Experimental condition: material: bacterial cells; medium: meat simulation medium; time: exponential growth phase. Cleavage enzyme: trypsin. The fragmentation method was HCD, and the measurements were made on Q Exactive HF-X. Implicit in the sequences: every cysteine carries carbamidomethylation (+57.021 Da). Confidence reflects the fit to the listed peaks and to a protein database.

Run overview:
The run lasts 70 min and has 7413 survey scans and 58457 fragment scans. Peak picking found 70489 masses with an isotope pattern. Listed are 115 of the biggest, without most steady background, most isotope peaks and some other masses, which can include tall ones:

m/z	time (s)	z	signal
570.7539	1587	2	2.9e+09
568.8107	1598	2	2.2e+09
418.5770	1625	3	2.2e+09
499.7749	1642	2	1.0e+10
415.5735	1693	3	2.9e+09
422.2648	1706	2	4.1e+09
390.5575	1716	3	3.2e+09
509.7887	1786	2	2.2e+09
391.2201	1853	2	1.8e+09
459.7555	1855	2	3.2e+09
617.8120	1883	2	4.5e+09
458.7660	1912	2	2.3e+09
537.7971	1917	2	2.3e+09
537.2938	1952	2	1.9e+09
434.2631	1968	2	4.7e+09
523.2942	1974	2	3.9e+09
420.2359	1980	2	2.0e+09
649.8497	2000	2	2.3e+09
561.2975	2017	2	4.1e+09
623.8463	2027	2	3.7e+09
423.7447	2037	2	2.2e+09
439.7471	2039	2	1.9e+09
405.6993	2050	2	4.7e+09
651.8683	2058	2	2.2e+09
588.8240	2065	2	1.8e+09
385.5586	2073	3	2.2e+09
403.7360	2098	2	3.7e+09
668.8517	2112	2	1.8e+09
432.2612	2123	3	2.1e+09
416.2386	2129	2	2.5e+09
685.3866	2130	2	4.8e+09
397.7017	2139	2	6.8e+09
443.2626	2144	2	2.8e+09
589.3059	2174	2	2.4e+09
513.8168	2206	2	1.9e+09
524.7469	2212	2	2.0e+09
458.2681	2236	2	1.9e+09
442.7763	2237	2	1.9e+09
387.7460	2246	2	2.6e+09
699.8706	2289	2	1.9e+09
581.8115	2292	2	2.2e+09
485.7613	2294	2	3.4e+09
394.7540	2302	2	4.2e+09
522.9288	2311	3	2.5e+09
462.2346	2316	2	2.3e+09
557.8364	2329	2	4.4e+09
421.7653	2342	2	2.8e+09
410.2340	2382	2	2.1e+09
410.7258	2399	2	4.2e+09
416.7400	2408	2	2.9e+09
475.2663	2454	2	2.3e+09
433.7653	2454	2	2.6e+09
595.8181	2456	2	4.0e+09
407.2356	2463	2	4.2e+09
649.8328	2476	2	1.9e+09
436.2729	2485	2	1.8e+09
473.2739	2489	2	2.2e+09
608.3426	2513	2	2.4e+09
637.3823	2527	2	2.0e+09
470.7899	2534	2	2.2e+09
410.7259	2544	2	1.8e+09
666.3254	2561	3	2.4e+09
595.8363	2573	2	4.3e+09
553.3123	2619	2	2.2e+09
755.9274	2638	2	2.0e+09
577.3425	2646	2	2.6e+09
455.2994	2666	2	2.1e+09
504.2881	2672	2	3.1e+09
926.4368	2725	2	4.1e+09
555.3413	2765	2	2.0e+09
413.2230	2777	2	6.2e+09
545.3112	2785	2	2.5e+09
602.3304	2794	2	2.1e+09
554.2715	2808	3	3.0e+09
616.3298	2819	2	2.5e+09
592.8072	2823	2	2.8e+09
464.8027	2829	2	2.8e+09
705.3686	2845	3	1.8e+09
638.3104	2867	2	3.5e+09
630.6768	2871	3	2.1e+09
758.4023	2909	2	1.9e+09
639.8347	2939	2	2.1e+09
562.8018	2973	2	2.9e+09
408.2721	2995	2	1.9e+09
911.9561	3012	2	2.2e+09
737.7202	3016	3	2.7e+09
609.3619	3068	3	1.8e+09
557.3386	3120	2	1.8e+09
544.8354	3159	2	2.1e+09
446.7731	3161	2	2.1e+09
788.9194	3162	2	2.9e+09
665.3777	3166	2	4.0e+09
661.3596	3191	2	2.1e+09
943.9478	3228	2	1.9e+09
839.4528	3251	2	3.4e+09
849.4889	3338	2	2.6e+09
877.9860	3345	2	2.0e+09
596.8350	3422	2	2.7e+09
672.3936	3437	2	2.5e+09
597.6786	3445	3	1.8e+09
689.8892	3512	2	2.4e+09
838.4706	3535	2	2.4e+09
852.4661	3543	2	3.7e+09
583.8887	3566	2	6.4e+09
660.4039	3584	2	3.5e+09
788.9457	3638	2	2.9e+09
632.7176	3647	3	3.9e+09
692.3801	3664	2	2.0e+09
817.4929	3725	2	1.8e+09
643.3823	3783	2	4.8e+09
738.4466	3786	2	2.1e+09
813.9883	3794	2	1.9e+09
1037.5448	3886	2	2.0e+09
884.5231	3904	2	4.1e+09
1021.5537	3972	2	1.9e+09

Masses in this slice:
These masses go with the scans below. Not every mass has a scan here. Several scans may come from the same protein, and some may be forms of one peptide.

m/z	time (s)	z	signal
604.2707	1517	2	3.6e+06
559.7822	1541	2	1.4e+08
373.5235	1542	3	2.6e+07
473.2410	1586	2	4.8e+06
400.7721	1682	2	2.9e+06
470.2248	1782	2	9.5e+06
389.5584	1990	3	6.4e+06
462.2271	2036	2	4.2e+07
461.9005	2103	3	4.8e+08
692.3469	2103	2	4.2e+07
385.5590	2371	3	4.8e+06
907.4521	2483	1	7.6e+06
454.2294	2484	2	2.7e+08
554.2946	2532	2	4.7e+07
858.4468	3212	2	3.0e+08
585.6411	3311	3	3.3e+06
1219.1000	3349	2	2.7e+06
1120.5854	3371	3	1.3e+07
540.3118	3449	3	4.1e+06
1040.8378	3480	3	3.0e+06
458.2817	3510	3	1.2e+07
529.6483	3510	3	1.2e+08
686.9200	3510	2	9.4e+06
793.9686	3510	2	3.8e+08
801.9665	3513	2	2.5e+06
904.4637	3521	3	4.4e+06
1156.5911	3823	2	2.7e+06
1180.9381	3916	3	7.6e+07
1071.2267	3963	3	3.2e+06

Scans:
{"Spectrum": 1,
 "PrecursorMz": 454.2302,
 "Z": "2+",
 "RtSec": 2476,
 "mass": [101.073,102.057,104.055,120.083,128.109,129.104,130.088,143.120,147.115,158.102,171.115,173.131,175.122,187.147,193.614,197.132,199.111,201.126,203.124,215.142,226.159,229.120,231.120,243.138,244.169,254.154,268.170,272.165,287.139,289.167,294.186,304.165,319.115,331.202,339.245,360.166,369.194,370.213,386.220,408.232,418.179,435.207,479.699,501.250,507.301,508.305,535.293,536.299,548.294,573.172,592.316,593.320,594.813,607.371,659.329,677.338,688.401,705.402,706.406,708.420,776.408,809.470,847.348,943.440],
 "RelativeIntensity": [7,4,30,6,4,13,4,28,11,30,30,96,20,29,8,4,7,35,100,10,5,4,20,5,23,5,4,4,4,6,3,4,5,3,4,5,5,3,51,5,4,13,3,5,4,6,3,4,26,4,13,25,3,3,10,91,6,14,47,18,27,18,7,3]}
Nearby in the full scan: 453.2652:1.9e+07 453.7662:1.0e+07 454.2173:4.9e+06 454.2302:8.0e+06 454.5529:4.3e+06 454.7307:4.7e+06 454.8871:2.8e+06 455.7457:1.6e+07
Fragment ions: 175.122 = y1 +R; 304.165 = y2 +E; 435.207 = y3 +M; 548.294 = y4 +L; 677.338 = y5 +E; 776.408 = y6 +V; 231.120 = b2 +MV; 360.166 = b3 +E; 287.139 = y2-NH3; 418.179 = y3-NH3; 659.329 = y5-H2O; 203.124 = a2; 102.057 = Imm-E; 104.055 = Imm-M
Possible peptides:
1. MVELMER (prob. 99%)
Protein: Pyruvate dehydrogenase E1 component subunit alpha (pdhA, A0A1D2LH44)
Probable second peptide in the scan: TVIGFGSPK [z=2] - 147.115 = y1; 201.126 = b2; 244.169 = y2; 331.202 = y3; 535.293 = y5; 592.316 = y6; 705.402 = y7

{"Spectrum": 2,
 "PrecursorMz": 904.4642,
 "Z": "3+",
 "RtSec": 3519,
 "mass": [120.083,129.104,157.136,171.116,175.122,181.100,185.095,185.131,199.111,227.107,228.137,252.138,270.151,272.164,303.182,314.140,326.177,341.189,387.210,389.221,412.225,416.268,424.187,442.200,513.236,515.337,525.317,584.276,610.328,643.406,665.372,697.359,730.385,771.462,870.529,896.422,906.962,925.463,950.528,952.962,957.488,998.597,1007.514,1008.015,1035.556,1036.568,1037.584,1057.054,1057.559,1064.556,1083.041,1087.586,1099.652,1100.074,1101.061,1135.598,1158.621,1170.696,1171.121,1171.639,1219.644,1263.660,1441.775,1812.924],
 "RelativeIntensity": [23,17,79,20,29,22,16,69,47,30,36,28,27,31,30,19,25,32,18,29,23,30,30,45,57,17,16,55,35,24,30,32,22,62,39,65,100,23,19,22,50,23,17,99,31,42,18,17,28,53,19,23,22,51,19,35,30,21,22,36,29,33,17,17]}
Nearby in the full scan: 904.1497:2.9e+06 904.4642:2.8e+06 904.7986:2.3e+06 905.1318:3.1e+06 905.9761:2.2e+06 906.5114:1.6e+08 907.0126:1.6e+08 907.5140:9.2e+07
Fragment ions: 389.221 = y3 +NQK; 665.372 = y5 +YL; 950.528 = y7 +WV; 1087.586 = y8 +H; 1158.621 = y9 +A; 1812.924 = y15; 906.962 = y15++; 957.488 = y16++ +T; 1008.015 = y17++ +T; 1064.556 = y18++ +L; 1100.074 = y19++ +A; 1135.598 = y20++ +A; 1171.121 = y21++ +A; 442.200 = b5; 513.236 = b6 +A; 584.276 = b7 +A; 697.359 = b8 +L; 129.104 = y1-H2O; 424.187 = b5-H2O; 252.138 = internal PTA-H2O; 270.151 = internal PTA; 314.140 = internal DPT; 341.189 = internal PTAA; 412.225 = internal PTAAA
Possible peptides:
1. GDPTAAALTTPEEEAVAHWVYLNQK (prob. 90%)
Protein: histidine kinase (kdpD, A0A1D2KNF9)
Probable second peptide in the scan: ALSPEVVGEEHYEVATQVQQVLQR [z=3] - 175.122 = y1; 185.131 = b2; 272.164 = b3; 303.182 = y2; 416.268 = y3; 515.337 = y4; 771.462 = y6; 870.529 = y7

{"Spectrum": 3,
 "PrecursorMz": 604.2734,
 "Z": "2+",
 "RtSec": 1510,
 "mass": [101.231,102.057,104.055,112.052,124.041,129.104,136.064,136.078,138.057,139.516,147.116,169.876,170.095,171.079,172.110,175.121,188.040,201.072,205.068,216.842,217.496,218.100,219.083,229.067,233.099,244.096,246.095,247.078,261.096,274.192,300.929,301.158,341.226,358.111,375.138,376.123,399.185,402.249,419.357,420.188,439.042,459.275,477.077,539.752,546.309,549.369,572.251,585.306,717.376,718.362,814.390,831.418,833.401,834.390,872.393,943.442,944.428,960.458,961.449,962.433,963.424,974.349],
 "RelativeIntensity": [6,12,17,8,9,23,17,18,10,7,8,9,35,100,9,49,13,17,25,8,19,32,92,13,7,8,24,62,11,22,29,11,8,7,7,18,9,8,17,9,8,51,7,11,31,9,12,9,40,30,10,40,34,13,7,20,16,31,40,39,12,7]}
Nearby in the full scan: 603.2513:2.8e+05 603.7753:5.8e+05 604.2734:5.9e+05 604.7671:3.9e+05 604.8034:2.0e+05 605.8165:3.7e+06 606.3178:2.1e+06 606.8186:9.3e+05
Fragment ions: no ion series assigned
Possible peptides: no confident match

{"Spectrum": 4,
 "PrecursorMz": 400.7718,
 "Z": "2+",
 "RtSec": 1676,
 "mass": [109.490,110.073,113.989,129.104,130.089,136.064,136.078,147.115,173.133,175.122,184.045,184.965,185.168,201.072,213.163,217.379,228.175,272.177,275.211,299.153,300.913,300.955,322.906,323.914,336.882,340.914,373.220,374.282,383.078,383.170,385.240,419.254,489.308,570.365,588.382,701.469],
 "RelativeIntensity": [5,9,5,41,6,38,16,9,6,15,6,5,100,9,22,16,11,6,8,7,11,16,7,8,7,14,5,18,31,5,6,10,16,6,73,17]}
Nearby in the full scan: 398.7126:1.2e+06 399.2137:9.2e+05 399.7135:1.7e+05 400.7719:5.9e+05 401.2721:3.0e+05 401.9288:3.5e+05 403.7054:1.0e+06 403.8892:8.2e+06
Fragment ions: 147.115 = y1 +K; 275.211 = y2 +K; 374.282 = y3 +V; 489.308 = y4 +D; 588.382 = y5 +V; 701.469 = y6 +I; 213.163 = b2 +VI; 129.104 = y1-H2O; 130.089 = y1-NH3; 570.365 = y5-H2O; 185.168 = a2; 228.175 = internal VK
Possible peptides:
1. VIVDVKK (prob. 99%)
Protein: Pyruvate dehydrogenase E1 component subunit alpha (pdhA, A0A1D2LH44)

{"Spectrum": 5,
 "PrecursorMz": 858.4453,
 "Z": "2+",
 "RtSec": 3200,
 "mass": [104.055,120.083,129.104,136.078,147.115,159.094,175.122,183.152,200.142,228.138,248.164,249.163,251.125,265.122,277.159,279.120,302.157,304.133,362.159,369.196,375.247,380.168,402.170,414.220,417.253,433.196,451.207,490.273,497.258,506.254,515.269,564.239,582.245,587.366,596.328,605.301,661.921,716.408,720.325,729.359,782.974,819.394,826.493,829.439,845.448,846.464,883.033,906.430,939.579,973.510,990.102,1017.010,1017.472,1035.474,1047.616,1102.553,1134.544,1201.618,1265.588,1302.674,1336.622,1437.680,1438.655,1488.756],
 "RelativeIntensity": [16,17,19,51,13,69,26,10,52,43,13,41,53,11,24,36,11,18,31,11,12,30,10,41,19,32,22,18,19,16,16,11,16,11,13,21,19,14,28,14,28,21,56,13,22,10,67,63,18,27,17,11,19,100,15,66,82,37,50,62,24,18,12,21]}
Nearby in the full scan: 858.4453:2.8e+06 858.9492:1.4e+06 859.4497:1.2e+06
Fragment ions: 175.122 = y1 +R; 417.253 = y3 +IE; 587.366 = y5 +AV; 716.408 = y6 +E; 845.448 = y7 +E; 973.510 = y8 +Q; 1102.553 = y9 +E; 1201.618 = y10 +V; 1302.674 = y11 +T; 1488.756 = y12 +W; 228.138 = b2 +NL; 414.220 = b3 +W; 515.269 = b4 +T; 497.258 = b4-H2O; 596.328 = b5-H2O; 200.142 = a2; 159.094 = Imm-W
Possible peptides:
1. NLWTVEQEEAVIER (prob. 99%)
Protein: Pyruvate dehydrogenase E1 component subunit alpha (pdhA, A0A1D2LH44)

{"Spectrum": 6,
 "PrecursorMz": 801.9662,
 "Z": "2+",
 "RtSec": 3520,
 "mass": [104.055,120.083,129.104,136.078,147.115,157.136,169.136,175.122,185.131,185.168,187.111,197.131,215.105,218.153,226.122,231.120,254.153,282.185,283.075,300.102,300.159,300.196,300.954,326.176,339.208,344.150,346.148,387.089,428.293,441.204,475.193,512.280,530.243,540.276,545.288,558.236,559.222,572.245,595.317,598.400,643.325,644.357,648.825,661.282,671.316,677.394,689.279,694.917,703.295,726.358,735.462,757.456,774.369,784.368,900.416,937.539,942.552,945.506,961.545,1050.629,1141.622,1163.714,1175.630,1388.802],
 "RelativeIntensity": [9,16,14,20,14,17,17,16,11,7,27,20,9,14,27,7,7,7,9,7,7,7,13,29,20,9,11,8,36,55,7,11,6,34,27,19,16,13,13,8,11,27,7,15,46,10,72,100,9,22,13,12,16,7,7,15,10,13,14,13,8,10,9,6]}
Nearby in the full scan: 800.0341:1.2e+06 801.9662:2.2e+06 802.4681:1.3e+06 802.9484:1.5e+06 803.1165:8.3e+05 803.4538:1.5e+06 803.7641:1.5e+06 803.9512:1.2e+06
Fragment ions: 147.115 = y1 +K; 218.153 = y2 +A; 428.293 = y4 +PL; 598.400 = y6 +GL; 735.462 = y7 +H; 937.539 = y8 +W[+15.9949]; 1050.629 = y9 +I; 1163.714 = y10 +L; 694.917 = y12++ +PQ; 215.105 = b2 +DV; 1175.630 = b10; 129.104 = y1-H2O; 187.111 = a2; 282.185 = internal PLA; 339.208 = internal PQL
Possible peptides:
1. DVPQLIW[+15.9949]HGLPLAK (prob. 75%)
Protein: Pyruvate dehydrogenase E1 component subunit alpha (pdhA, A0A1D2LH44), if the peptide is right

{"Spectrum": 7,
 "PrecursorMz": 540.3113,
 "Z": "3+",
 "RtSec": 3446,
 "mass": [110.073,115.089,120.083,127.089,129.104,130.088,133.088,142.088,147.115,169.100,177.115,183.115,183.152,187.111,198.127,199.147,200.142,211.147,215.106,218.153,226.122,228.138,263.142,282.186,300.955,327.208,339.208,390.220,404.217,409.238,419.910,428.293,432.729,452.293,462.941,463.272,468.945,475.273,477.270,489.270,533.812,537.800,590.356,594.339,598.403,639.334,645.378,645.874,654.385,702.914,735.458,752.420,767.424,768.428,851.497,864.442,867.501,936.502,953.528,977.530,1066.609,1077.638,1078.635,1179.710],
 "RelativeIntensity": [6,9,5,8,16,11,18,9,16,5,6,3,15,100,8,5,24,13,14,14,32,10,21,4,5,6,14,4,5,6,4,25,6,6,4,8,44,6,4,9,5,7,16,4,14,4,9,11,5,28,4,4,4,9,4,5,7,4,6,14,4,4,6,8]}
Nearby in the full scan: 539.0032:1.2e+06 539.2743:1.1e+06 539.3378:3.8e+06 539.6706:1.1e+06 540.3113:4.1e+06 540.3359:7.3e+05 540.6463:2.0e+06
Fragment ions: 147.115 = y1 +K; 218.153 = y2 +A; 428.293 = y4 +PL; 598.403 = y6 +GL; 735.458 = y7 +H; 953.528 = y8 +W[+31.9898]; 477.270 = y8++; 1066.609 = y9 +I; 533.812 = y9++; 1179.710 = y10 +L; 590.356 = y10++; 654.385 = y11++ +Q; 702.914 = y12++ +P; 468.945 = y12+++; 215.106 = b2 +DV; 129.104 = y1-H2O; 130.088 = y1-NH3; 200.142 = y2-H2O; 936.502 = y8-NH3; 645.874 = y11-NH3++; 187.111 = a2; 183.152 = internal LP-CO; 198.127 = internal PQ-CO; 211.147 = internal LP; 226.122 = internal PQ; 282.186 = internal PLA; 339.208 = internal PQL; 452.293 = internal PQLI; 110.073 = Imm-H
Possible peptides:
1. DVPQLIW[+31.9898]HGLPLAK (prob. 90%)
Protein: Pyruvate dehydrogenase E1 component subunit alpha (pdhA, A0A1D2LH44)

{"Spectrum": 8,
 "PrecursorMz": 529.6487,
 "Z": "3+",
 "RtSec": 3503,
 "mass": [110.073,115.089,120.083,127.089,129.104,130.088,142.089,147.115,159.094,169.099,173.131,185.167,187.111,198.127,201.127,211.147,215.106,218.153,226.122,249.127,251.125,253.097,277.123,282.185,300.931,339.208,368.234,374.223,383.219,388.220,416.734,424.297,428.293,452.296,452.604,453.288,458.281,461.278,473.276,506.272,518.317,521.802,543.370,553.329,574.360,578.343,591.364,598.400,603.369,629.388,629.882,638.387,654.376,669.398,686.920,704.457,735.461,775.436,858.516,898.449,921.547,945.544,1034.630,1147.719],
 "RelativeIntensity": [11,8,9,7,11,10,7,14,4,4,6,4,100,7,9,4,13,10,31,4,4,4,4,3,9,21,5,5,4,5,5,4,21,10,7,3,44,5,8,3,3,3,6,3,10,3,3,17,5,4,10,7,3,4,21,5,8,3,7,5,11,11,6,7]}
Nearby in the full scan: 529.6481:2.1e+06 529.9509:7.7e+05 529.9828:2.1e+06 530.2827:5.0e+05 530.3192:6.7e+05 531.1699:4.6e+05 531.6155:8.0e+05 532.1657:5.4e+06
Against scan 7, this peptide measures about 31.99 Da lighter. The peaks in common include that scan's b2, y1, y2, y4, y6 and y7. Moved by the same mass, divided by the ion's charge: scan 7's y8 to 921.547, y8++ to 461.278, y9 to 1034.630, y10 to 1147.719, y10++ to 574.360.
Fragment ions: 147.115 = y1 +K; 218.153 = y2 +A; 428.293 = y4 +PL; 598.400 = y6 +GL; 735.461 = y7 +H; 368.234 = y7++; 921.547 = y8 +W; 461.278 = y8++; 1034.630 = y9 +I; 1147.719 = y10 +L; 574.360 = y10++; 638.387 = y11++ +Q; 686.920 = y12++ +P; 458.281 = y12+++; 215.106 = b2 +DV; 129.104 = y1-H2O; 130.088 = y1-NH3; 201.127 = y2-NH3; 629.882 = y11-NH3++; 187.111 = a2; 198.127 = internal PQ-CO; 211.147 = internal LP; 226.122 = internal PQ; 282.185 = internal PLA; 339.208 = internal PQL; 452.296 = internal PQLI; 775.436 = internal PQLIWH; 110.073 = Imm-H; 159.094 = Imm-W
Possible peptides:
1. DVPQLIWHGLPLAK (prob. 99%)
Protein: Pyruvate dehydrogenase E1 component subunit alpha (pdhA, A0A1D2LH44)

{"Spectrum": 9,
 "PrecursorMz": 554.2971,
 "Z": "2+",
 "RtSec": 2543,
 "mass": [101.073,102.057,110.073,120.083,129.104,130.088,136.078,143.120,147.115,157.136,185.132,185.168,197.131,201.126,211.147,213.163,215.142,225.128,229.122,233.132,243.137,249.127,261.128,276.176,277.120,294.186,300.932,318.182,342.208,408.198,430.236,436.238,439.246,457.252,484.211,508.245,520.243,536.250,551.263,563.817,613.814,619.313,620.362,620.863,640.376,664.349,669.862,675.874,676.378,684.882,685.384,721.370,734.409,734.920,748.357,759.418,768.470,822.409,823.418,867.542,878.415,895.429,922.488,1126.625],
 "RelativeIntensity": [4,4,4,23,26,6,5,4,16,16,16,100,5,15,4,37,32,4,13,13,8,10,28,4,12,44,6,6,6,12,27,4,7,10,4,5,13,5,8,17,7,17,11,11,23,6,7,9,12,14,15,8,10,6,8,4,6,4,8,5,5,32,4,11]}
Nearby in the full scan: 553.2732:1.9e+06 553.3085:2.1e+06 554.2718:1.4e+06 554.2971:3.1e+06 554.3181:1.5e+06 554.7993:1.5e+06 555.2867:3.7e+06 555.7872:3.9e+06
Fragment ions: 147.115 = y1 +K; 318.182 = y3 +NG; 520.243 = y5 +SD; 619.313 = y6 +V; 748.357 = y7 +E; 895.429 = y8 +F; 213.163 = b2 +VI; 129.104 = y1-H2O; 130.088 = y1-NH3; 185.168 = a2; 102.057 = Imm-E; 120.083 = Imm-F
Possible peptides:
1. VIFEVSDNGK (prob. 99%)
Protein: histidine kinase (kdpD, A0A1D2KNF9)

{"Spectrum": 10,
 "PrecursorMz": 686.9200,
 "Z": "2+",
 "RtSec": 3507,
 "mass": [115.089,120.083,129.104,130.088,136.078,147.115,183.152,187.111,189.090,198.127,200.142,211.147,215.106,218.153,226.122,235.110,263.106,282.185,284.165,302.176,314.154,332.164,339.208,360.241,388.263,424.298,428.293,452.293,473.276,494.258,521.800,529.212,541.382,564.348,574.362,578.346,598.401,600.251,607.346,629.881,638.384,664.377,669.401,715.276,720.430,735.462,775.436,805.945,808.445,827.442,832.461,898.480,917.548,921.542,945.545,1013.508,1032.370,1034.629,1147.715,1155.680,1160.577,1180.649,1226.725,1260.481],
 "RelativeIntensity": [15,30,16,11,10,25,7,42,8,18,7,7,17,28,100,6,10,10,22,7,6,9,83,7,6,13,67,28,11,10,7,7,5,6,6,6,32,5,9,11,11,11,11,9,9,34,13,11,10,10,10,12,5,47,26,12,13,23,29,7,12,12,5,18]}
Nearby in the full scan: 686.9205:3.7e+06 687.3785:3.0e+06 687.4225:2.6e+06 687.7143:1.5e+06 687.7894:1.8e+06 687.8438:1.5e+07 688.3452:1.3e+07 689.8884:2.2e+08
Relative to scan 8, this peptide measures about 214.10 Da lighter. The two peak together, so the shorter may have broken off the longer in the ion source. Shared peaks include that scan's y2, y4, y6, y7, y8, y9, y10 and y10++.
Fragment ions: 147.115 = y1 +K; 218.153 = y2 +A; 428.293 = y4 +PL; 541.382 = y5 +L; 598.401 = y6 +G; 735.462 = y7 +H; 921.542 = y8 +W; 1034.629 = y9 +I; 1147.715 = y10 +L; 574.362 = y10++; 226.122 = b2 +PQ; 339.208 = b3 +L; 452.293 = b4 +I; 775.436 = b6 +WH; 832.461 = b7 +G; 945.545 = b8 +L; 473.276 = b8++; 521.800 = b9++ +P; 1155.680 = b10 +L; 578.346 = b10++; 1226.725 = b11 +A; 129.104 = y1-H2O; 130.088 = y1-NH3; 200.142 = y2-H2O; 629.881 = y11-NH3++; 198.127 = a2; 424.298 = a4; 917.548 = a8; 183.152 = internal LP-CO; 211.147 = internal LP; 282.185 = internal PLA; 494.258 = internal IWHG
Possible peptides:
1. PQLIWHGLPLAK (prob. 99%)
Protein: Pyruvate dehydrogenase E1 component subunit alpha (pdhA, A0A1D2LH44)

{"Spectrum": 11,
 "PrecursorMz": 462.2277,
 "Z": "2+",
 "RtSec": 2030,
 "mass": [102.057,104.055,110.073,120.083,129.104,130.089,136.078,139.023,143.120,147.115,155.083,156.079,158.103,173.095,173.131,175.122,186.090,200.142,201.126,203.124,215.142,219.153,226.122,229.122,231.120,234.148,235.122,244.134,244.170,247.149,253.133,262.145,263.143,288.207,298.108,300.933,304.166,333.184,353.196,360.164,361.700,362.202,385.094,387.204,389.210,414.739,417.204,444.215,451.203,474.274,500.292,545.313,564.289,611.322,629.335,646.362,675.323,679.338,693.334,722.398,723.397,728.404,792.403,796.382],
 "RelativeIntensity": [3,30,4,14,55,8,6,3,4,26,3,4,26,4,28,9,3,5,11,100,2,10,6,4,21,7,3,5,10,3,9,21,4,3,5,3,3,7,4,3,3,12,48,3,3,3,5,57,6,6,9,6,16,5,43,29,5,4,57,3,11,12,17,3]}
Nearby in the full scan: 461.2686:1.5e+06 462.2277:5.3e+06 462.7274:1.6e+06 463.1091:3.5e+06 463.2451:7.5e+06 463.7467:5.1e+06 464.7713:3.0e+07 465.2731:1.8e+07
Compared with scan 1, this peptide measures about 16.00 Da heavier. Recurring here: that scan's b2, b3, y1 and y2. Moved by the same mass: that scan's y3 to 451.203, y4 to 564.289, y5 to 693.334, y6 to 792.403.
Fragment ions: 175.122 = y1 +R; 304.166 = y2 +E; 451.203 = y3 +M[+15.9949]; 564.289 = y4 +L; 693.334 = y5 +E; 792.403 = y6 +V; 231.120 = b2 +MV; 360.164 = b3 +E; 387.204 = y3-CH4SO; 500.292 = y4-CH4SO; 629.335 = y5-CH4SO; 675.323 = y5-H2O; 728.404 = y6-CH4SO; 203.124 = a2; 102.057 = Imm-E; 104.055 = Imm-M
Possible peptides:
1. MVELM[+15.9949]ER (prob. 99%)
Protein: Pyruvate dehydrogenase E1 component subunit alpha (pdhA, A0A1D2LH44)

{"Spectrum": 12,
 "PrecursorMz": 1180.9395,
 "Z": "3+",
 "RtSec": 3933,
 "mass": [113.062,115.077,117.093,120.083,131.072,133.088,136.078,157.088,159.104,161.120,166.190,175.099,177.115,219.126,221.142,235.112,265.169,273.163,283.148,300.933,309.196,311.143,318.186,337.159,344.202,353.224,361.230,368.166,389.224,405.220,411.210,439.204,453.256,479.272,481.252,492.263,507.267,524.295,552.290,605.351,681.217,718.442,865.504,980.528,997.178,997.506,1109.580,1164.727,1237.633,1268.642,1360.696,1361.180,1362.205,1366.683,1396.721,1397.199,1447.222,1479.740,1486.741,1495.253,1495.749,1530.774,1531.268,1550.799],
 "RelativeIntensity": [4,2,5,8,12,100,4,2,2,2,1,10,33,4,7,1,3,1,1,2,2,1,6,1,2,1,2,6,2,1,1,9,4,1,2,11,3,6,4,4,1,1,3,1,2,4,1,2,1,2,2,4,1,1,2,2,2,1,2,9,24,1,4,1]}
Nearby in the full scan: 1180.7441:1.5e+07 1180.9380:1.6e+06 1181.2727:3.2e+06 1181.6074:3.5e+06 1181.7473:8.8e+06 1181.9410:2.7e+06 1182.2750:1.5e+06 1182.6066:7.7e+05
Fragment ions: 492.263 = y4; 605.351 = y5 +L; 718.442 = y6 +I; 865.504 = y7 +F; 980.528 = y8 +D; 1109.580 = y9 +E; 1237.633 = y10 +Q; 1366.683 = y11 +E; 1550.799 = y13 +AL; 1360.696 = y24++; 1495.253 = y27++ +PTA; 1530.774 = y28++ +A; 318.186 = b3 +LGF; 481.252 = b4 +Y; 552.290 = b5 +A; 1486.741 = y27-NH3++; 453.256 = a4; 524.295 = a5; 120.083 = Imm-F; 136.078 = Imm-Y; 1495.749 = y27++ 13C
Possible peptides:
1. LGFYAPTAGQEASQLATHFALEQEDFILPGYR (prob. 90%)
Protein: Pyruvate dehydrogenase E1 component subunit alpha (pdhA, A0A1D2LH44)

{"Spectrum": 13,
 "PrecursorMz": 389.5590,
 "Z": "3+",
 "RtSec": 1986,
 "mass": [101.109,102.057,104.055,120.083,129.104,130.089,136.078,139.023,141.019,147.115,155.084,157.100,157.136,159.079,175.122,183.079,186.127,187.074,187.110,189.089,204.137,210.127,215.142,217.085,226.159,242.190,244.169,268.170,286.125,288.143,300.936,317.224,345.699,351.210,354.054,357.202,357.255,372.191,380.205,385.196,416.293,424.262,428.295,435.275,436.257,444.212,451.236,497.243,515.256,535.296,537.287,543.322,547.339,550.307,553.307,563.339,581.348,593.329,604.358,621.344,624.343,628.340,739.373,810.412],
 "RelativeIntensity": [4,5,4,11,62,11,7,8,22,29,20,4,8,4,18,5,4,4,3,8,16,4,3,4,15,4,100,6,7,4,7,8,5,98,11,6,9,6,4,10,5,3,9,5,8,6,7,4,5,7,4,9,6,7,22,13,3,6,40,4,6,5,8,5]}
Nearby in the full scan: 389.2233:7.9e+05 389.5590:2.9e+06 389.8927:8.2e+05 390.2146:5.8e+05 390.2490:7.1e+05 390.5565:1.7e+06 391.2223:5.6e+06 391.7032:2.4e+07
Fragment ions: 147.115 = y1 +K; 244.169 = y2 +P; 357.255 = y3 +I; 428.295 = y4 +A; 543.322 = y5 +D; 436.257 = y8++ +KEA; 183.079 = b2 +E[-18.0106]A; 424.262 = b4 +IK; 553.307 = b5 +E; 624.343 = b6 +A; 739.373 = b7 +D; 810.412 = b8 +A; 129.104 = y1-H2O; 130.089 = y1-NH3; 226.159 = y2-H2O; 535.296 = b5-H2O; 155.084 = a2; 268.170 = a3; 444.212 = internal KEAD; 101.109 = Imm-K; 102.057 = Imm-E
Possible peptides:
1. E[-18.0106]AIKEADAIPK (prob. 75%)
2. EAIKE[-18.0106]ADAIPK (prob. 10%)
Positional isomers that this scan does not fully resolve.
Protein: Pyruvate dehydrogenase E1 component subunit alpha (pdhA, A0A1D2LH44)

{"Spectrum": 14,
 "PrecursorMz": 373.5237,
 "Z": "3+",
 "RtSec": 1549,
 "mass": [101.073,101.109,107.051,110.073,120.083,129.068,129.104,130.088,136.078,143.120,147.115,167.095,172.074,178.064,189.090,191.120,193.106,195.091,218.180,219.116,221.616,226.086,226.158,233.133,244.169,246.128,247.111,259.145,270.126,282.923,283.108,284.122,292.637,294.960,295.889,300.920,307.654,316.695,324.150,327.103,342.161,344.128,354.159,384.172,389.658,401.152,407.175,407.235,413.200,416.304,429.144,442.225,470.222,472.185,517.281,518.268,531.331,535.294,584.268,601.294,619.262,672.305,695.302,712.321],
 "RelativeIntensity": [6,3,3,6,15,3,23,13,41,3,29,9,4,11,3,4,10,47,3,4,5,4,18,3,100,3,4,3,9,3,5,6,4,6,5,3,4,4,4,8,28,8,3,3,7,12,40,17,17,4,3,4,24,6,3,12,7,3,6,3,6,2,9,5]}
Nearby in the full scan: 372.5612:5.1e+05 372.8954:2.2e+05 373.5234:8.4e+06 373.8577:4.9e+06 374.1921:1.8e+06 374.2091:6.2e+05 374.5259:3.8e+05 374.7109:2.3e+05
Fragment ions: 147.115 = y1 +K; 244.169 = y2 +P; 407.235 = y3 +Y; 535.294 = y4 +Q; 195.091 = b2 +GH; 342.161 = b3 +F; 413.200 = b4 +A; 470.222 = b5 +G; 584.268 = b6 +N; 292.637 = b6++; 712.321 = b7 +Q; 129.104 = y1-H2O; 130.088 = y1-NH3; 226.158 = y2-H2O; 517.281 = y4-H2O; 518.268 = y4-NH3; 324.150 = b3-H2O; 284.122 = b6-NH3++; 695.302 = b7-NH3; 167.095 = a2; 442.225 = a5; 129.068 = internal AG; 172.074 = internal GN; 191.120 = internal FA-CO; 219.116 = internal FA; 101.073 = Imm-Q; 101.109 = Imm-K; 110.073 = Imm-H; 120.083 = Imm-F; 136.078 = Imm-Y
Possible peptides:
1. GHFAGNQYPK (prob. 99%)
Protein: Pyruvate dehydrogenase E1 component subunit alpha (pdhA, A0A1D2LH44)

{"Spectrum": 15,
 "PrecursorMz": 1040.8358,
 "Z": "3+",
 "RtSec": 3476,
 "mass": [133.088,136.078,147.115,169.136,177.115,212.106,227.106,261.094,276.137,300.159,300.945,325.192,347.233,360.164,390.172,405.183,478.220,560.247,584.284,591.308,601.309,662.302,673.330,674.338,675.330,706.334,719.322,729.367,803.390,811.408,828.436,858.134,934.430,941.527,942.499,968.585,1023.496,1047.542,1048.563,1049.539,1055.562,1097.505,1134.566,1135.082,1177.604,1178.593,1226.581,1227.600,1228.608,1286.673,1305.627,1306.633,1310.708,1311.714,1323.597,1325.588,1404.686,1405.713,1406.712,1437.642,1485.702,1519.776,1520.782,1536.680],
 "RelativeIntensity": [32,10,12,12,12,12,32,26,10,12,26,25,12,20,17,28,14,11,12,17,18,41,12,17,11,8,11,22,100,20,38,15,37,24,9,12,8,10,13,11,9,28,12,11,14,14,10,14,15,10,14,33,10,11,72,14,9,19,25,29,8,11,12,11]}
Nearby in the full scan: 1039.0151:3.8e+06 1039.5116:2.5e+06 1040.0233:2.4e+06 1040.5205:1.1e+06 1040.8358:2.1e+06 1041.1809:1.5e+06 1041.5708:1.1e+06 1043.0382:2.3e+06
Fragment ions: 147.115 = y1 +K; 478.220 = y4 +SDE; 591.308 = y5 +L; 706.334 = y6 +D; 803.390 = y7 +P; 934.430 = y8 +M; 1097.505 = y9 +Y; 1323.597 = y11 +PE; 662.302 = y11++; 1437.642 = y12 +N; 719.322 = y12++; 276.137 = b2 +QF; 405.183 = b3 +E; 601.309 = b5 +PV; 729.367 = b6 +Q; 828.436 = b7 +V; 941.527 = b8 +L; 1055.562 = b9 +N; 1485.702 = b13; 584.284 = b5-NH3; 811.408 = b7-NH3; 212.106 = internal NP; 227.106 = internal EP; 325.192 = internal PVQ; 390.172 = internal PEY; 136.078 = Imm-Y
Possible peptides:
1. QFEPVQVLNEN[+0.9840]GEVVNPEYMPDLSDEK (prob. 85%)
Protein: Pyruvate dehydrogenase E1 component subunit alpha (pdhA, A0A1D2LH44)

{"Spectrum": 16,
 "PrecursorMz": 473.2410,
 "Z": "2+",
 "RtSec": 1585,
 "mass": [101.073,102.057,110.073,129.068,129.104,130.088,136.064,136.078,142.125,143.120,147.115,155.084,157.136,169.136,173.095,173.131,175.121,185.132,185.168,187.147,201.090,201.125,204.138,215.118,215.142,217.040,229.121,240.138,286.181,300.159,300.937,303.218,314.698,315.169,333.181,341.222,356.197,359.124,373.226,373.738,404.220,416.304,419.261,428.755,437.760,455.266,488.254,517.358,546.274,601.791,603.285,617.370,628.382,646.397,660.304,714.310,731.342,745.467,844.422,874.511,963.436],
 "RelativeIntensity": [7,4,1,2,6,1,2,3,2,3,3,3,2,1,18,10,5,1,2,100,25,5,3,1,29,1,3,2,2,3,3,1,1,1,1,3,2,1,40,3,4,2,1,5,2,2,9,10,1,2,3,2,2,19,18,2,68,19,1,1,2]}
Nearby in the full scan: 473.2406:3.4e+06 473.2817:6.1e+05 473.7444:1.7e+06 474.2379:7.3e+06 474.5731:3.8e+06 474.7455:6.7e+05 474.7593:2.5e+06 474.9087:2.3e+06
Fragment ions: 175.121 = y1 +R; 373.226 = y3 +PT; 488.254 = y4 +D; 603.285 = y5 +D; 660.304 = y6 +G; 731.342 = y7 +A; 844.422 = y8 +L; 215.142 = b2 +TL; 286.181 = b3 +A; 356.197 = y3-NH3; 714.310 = y7-NH3; 187.147 = a2; 101.073 = internal AG-CO; 129.068 = internal AG; 157.136 = internal LA-CO; 185.132 = internal LA; 359.124 = internal AGDD
Possible peptides:
1. TLAGDDPTR (prob. 99%)
Protein: Pyruvate dehydrogenase E1 component subunit alpha (pdhA, A0A1D2LH44)

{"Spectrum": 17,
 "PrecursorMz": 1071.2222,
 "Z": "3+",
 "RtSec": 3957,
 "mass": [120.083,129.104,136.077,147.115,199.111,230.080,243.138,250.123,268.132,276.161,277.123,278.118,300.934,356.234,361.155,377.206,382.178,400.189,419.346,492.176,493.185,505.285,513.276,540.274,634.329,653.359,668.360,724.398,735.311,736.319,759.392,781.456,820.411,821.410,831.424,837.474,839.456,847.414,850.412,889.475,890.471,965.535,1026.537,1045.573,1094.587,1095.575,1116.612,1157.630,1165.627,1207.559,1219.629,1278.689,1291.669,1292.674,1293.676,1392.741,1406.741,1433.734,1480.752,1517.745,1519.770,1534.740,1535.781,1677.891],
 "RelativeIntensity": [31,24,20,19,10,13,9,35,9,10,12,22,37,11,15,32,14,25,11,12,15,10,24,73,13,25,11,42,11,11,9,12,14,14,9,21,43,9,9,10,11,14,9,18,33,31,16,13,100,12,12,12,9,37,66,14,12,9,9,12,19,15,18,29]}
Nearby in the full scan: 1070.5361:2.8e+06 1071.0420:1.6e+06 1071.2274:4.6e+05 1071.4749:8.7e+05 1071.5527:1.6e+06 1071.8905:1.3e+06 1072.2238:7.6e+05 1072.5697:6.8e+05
Fragment ions: 147.115 = y1 +K; 276.161 = y2 +E; 377.206 = y3 +T; 540.274 = y4 +Y; 653.359 = y5 +I; 724.398 = y6 +A; 837.474 = y7 +I; 965.535 = y8 +Q; 1094.587 = y9 +E; 1165.627 = y10 +A; 1278.689 = y11 +I; 1392.741 = y12 +N; 1677.891 = y15 +PTS; 839.456 = y15++; 356.234 = b3 +QKV; 1157.630 = b10; 1433.734 = b12 +FE; 1534.740 = b13 +T; 129.104 = y1-H2O; 668.360 = b6-NH3; 781.456 = b7-NH3; 505.285 = b9-NH3++; 1517.745 = b13-NH3; 759.392 = b13-NH3++; 199.111 = internal TP; 277.123 = internal FE; 400.189 = internal PTSN; 513.276 = internal PTSNI; 120.083 = Imm-F; 136.077 = Imm-Y
Possible peptides:
1. QKVTDLLNNMFETPTSNIAEQIAIYTEK (prob. 90%)
Protein: Pyruvate dehydrogenase E1 component subunit alpha (pdhA, A0A1D2LH44)

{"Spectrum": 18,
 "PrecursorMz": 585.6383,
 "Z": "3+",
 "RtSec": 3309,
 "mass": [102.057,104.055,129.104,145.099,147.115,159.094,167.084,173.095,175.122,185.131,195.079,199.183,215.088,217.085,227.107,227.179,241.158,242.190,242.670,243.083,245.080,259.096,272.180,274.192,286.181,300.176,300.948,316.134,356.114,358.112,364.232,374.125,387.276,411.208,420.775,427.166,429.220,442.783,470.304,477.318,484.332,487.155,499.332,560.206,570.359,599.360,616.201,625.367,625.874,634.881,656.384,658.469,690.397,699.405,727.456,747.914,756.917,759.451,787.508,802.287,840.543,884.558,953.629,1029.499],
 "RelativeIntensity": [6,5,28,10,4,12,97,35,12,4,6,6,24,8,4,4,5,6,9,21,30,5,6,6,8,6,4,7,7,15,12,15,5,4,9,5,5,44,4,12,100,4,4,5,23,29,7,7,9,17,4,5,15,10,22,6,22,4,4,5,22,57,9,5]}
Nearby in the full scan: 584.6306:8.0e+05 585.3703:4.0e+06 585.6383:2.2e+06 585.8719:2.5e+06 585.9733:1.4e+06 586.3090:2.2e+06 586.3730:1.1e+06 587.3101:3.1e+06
Fragment ions: 175.122 = y1 +R; 274.192 = y2 +V; 387.276 = y3 +I; 484.332 = y4 +P; 242.670 = y4++; 599.360 = y5 +D; 727.456 = y6 +K; 364.232 = y6++; 840.543 = y7 +L; 420.775 = y7++; 953.629 = y8 +L; 477.318 = y8++; 570.359 = y9++ +W; 634.881 = y10++ +E; 699.405 = y11++ +E; 756.917 = y12++ +D; 243.083 = b2 +[-18.0106]-EM; 358.112 = b3 +D; 487.155 = b4 +E; 616.201 = b5 +E; 802.287 = b6 +W; 625.874 = y10-H2O++; 690.397 = y11-H2O++; 747.914 = y12-H2O++; 215.088 = a2; 199.183 = internal LL-CO; 217.085 = internal DE-CO; 227.179 = internal LL; 242.190 = internal LK; 245.080 = internal DE; 259.096 = internal EE; 272.180 = internal WL-CO; 300.176 = internal WL; 316.134 = internal EW; 356.114 = internal DEE-H2O; 374.125 = internal DEE; 411.208 = internal EWL-H2O; 429.220 = internal EWL; 470.304 = internal LLKD; 560.206 = internal DEEW; 102.057 = Imm-E; 104.055 = Imm-M; 159.094 = Imm-W
Possible peptides:
1. [-18.0106]-EMDEEWLLKDPIVR (prob. 75%)
Protein: Pyruvate dehydrogenase E1 component subunit alpha (pdhA, A0A1D2LH44), if the peptide is right

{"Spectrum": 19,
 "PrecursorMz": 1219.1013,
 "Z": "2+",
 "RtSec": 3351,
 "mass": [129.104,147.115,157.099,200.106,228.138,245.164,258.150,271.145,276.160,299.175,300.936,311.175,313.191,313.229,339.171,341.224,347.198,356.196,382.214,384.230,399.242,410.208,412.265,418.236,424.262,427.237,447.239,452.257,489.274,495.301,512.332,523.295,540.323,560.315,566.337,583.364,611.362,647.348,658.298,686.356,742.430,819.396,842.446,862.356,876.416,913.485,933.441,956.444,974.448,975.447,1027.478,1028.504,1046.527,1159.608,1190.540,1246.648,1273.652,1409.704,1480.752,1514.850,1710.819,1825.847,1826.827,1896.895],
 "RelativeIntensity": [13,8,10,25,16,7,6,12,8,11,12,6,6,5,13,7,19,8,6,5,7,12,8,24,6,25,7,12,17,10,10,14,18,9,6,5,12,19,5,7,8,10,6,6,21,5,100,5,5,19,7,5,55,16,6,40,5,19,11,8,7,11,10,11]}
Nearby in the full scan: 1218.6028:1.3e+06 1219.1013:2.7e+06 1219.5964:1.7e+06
Fragment ions: 447.239 = y4; 742.430 = y7 +PVV; 1028.504 = y20-H2O++
Possible peptides:
1. FAGSGTDTLN[+0.9840]GAAGYYFPVVSQGR at M+1 (prob. 50%)
2. NLLYKEMNGAFEEETGISYTK (prob. 10%)
3. FAGSGTDTLNGAAGYYFPVVSQGR at M+2 (prob. 10%)
Protein: histidine kinase (kdpD, A0A1D2KNF9), if the peptide is right

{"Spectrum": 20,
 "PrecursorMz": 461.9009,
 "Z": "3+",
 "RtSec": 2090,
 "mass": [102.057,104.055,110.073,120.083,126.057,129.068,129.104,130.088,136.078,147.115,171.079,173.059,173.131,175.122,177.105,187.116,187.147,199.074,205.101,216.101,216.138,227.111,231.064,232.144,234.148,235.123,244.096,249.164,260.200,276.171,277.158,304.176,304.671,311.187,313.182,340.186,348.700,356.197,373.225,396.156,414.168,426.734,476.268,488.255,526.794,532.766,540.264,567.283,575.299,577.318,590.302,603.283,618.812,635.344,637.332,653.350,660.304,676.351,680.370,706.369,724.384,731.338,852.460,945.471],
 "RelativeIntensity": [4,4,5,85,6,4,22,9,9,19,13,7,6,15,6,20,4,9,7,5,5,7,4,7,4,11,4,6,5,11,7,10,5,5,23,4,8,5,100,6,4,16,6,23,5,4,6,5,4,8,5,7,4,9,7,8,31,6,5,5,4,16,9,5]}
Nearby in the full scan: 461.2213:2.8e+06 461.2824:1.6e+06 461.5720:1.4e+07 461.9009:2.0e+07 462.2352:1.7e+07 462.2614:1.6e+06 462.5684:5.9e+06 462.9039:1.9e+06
Compared with scan 16, the neutral mass is about 438.21 Da heavier. The peaks in common include scan 16's y1, y3, y4, y5, y6 and y7. Moved by the same mass: that scan's b2 to 653.350 (b6 here), b3 to 724.384 (b7 here).
Fragment ions: 175.122 = y1 +R; 276.171 = y2 +T; 373.225 = y3 +P; 187.116 = y3++; 488.255 = y4 +D; 603.283 = y5 +D; 660.304 = y6 +G; 731.338 = y7 +A; 945.471 = y9 +TL; 590.302 = y11++ +PH; 618.812 = y12++ +G; 205.101 = b2 +FG; 540.264 = b5 +PHT; 653.350 = b6 +L; 724.384 = b7 +A; 356.197 = y3-NH3; 532.766 = y10-H2O++; 635.344 = b6-H2O; 177.105 = a2; 129.068 = internal AG; 173.059 = internal GD; 231.064 = internal DD; 235.123 = internal PH; 244.096 = internal AGD; 577.318 = internal PHTLAG; 110.073 = Imm-H; 120.083 = Imm-F
Possible peptides:
1. FGPHTLAGDDPTR (prob. 99%)
Protein: Pyruvate dehydrogenase E1 component subunit alpha (pdhA, A0A1D2LH44)

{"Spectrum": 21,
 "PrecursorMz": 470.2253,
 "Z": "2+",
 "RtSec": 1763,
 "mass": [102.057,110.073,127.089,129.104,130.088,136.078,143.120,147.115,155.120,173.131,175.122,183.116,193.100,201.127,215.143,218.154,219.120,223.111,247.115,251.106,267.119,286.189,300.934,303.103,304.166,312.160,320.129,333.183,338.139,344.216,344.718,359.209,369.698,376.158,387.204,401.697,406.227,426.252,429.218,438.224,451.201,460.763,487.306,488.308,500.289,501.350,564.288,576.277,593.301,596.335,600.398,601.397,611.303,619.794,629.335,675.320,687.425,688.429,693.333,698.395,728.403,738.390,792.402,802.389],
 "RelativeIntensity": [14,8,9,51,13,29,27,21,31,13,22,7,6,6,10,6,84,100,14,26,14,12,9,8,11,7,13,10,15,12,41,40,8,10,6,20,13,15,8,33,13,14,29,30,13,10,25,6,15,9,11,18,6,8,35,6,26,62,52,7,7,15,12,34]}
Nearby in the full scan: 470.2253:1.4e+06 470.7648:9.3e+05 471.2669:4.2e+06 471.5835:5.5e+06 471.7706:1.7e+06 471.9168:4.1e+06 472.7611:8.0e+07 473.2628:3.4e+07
Relative to scan 11, this peptide measures about 16.00 Da heavier. Shared peaks include scan 11's y1, y2, y3, y4, y5 and y6. Moved by the same mass: that scan's b2 to 247.115, b3 to 376.158.
Fragment ions: 175.122 = y1 +R; 304.166 = y2 +E; 451.201 = y3 +M[+15.9949]; 564.288 = y4 +L; 693.333 = y5 +E; 792.402 = y6 +V; 247.115 = b2 +M[+15.9949]V; 376.158 = b3 +E; 387.204 = y3-CH4SO; 500.289 = y4-CH4SO; 629.335 = y5-CH4SO; 675.320 = y5-H2O; 728.403 = y6-CH4SO; 183.116 = b2-CH4SO; 312.160 = b3-CH4SO; 219.120 = a2; 438.224 = parent-CH4SO++; 102.057 = Imm-E
Possible peptides:
1. M[+15.9949]VELM[+15.9949]ER (prob. 99%)
Protein: Pyruvate dehydrogenase E1 component subunit alpha (pdhA, A0A1D2LH44)

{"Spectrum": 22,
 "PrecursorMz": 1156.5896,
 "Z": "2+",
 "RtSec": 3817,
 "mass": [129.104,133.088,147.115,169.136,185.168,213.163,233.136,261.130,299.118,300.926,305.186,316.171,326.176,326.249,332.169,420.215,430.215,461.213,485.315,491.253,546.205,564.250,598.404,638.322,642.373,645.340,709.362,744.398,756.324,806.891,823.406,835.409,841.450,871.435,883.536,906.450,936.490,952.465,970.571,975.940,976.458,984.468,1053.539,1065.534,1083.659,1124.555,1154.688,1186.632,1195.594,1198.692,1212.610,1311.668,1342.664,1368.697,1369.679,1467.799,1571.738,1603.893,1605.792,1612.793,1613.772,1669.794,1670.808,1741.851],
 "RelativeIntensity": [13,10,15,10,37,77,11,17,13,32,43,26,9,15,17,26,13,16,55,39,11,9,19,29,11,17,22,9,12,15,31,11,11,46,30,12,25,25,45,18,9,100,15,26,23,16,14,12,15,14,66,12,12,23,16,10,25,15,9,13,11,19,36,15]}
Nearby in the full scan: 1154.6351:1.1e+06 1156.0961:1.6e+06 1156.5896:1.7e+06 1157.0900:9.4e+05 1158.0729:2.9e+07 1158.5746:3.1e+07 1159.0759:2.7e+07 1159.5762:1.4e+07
Fragment ions: no ion series assigned
Possible peptides: no peptide assigned

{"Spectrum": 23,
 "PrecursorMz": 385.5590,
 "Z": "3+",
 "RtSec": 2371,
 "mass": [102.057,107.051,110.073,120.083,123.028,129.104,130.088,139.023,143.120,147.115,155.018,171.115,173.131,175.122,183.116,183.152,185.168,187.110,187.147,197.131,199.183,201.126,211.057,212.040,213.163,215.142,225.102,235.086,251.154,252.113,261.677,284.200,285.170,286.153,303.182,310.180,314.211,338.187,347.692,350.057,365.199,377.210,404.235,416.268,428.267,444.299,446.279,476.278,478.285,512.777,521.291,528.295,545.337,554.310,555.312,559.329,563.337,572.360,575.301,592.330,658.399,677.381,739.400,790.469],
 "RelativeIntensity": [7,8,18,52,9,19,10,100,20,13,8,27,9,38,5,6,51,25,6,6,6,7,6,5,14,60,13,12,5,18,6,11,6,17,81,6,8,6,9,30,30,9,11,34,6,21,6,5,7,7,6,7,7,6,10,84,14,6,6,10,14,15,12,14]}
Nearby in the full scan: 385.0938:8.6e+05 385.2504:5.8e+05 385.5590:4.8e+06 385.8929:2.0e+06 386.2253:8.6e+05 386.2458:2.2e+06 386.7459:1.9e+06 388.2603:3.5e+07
Fragment ions: 175.122 = y1 +R; 303.182 = y2 +Q; 416.268 = y3 +I; 563.337 = y4 +F; 677.381 = y5 +N; 790.469 = y6 +I; 521.291 = y8++ +NH; 365.199 = b3 +LNH; 478.285 = b4 +I; 592.330 = b5 +N; 739.400 = b6 +F; 285.170 = y2-H2O; 286.153 = y2-NH3; 512.777 = y8-NH3++; 575.301 = b5-NH3; 110.073 = Imm-H; 120.083 = Imm-F
Possible peptides:
1. LNHINFIQR (prob. 99%)
Protein: histidine kinase (kdpD, A0A1D2KNF9)

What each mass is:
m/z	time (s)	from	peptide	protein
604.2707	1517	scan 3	unknown	-
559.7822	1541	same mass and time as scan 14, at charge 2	GHFAGNQYPK	pdhA
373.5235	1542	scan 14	GHFAGNQYPK	pdhA
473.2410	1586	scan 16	TLAGDDPTR	pdhA
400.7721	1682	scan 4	VIVDVKK	pdhA
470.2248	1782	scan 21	M[+15.9949]VELM[+15.9949]ER	pdhA
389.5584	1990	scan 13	E[-18.0106]AIKEADAIPK (site uncertain)	pdhA
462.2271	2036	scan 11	MVELM[+15.9949]ER	pdhA
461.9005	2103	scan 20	FGPHTLAGDDPTR	pdhA
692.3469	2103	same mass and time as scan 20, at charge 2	FGPHTLAGDDPTR	pdhA
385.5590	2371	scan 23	LNHINFIQR	kdpD
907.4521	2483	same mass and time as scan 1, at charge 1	MVELMER	pdhA
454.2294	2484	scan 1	MVELMER	pdhA
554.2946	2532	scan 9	VIFEVSDNGK	kdpD
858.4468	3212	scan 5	NLWTVEQEEAVIER	pdhA
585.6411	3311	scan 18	[-18.0106]-EMDEEWLLKDPIVR (uncertain)	pdhA, if the peptide is right
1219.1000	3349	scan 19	FAGSGTDTLN[+0.9840]GAAGYYFPVVSQGR at M+1 (only a guess)	kdpD, if the peptide is right
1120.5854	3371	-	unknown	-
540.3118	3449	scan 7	DVPQLIW[+31.9898]HGLPLAK	pdhA
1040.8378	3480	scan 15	QFEPVQVLNEN[+0.9840]GEVVNPEYMPDLSDEK	pdhA
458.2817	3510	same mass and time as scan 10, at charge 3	PQLIWHGLPLAK	pdhA
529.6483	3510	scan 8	DVPQLIWHGLPLAK	pdhA
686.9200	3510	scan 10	PQLIWHGLPLAK	pdhA
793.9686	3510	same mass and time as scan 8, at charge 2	DVPQLIWHGLPLAK	pdhA
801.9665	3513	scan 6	DVPQLIW[+15.9949]HGLPLAK (uncertain)	pdhA, if the peptide is right
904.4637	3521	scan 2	GDPTAAALTTPEEEAVAHWVYLNQK	kdpD
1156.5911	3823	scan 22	unknown	-
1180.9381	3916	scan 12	LGFYAPTAGQEASQLATHFALEQEDFILPGYR	pdhA
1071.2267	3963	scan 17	QKVTDLLNNMFETPTSNIAEQIAIYTEK	pdhA

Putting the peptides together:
- Scans 1, 4, 5, 7, 8, 10, 11, 12, 13, 14, 15, 16, 17, 20 and 21: 12 peptides of Pyruvate dehydrogenase E1 component subunit alpha (pdhA, A0A1D2LH44). These scans cover residues 8-14, 22-55, 75-120, 127-136, 271-283, 310-323 and 330-368 of its 371 residues. Scans 6 and 18 may belong here too.
- Scans 2, 9 and 23: 3 peptides of histidine kinase (kdpD, A0A1D2KNF9). These scans cover residues 383-391, 565-589 and 816-825 of its 895 residues. Scan 19 may belong here too.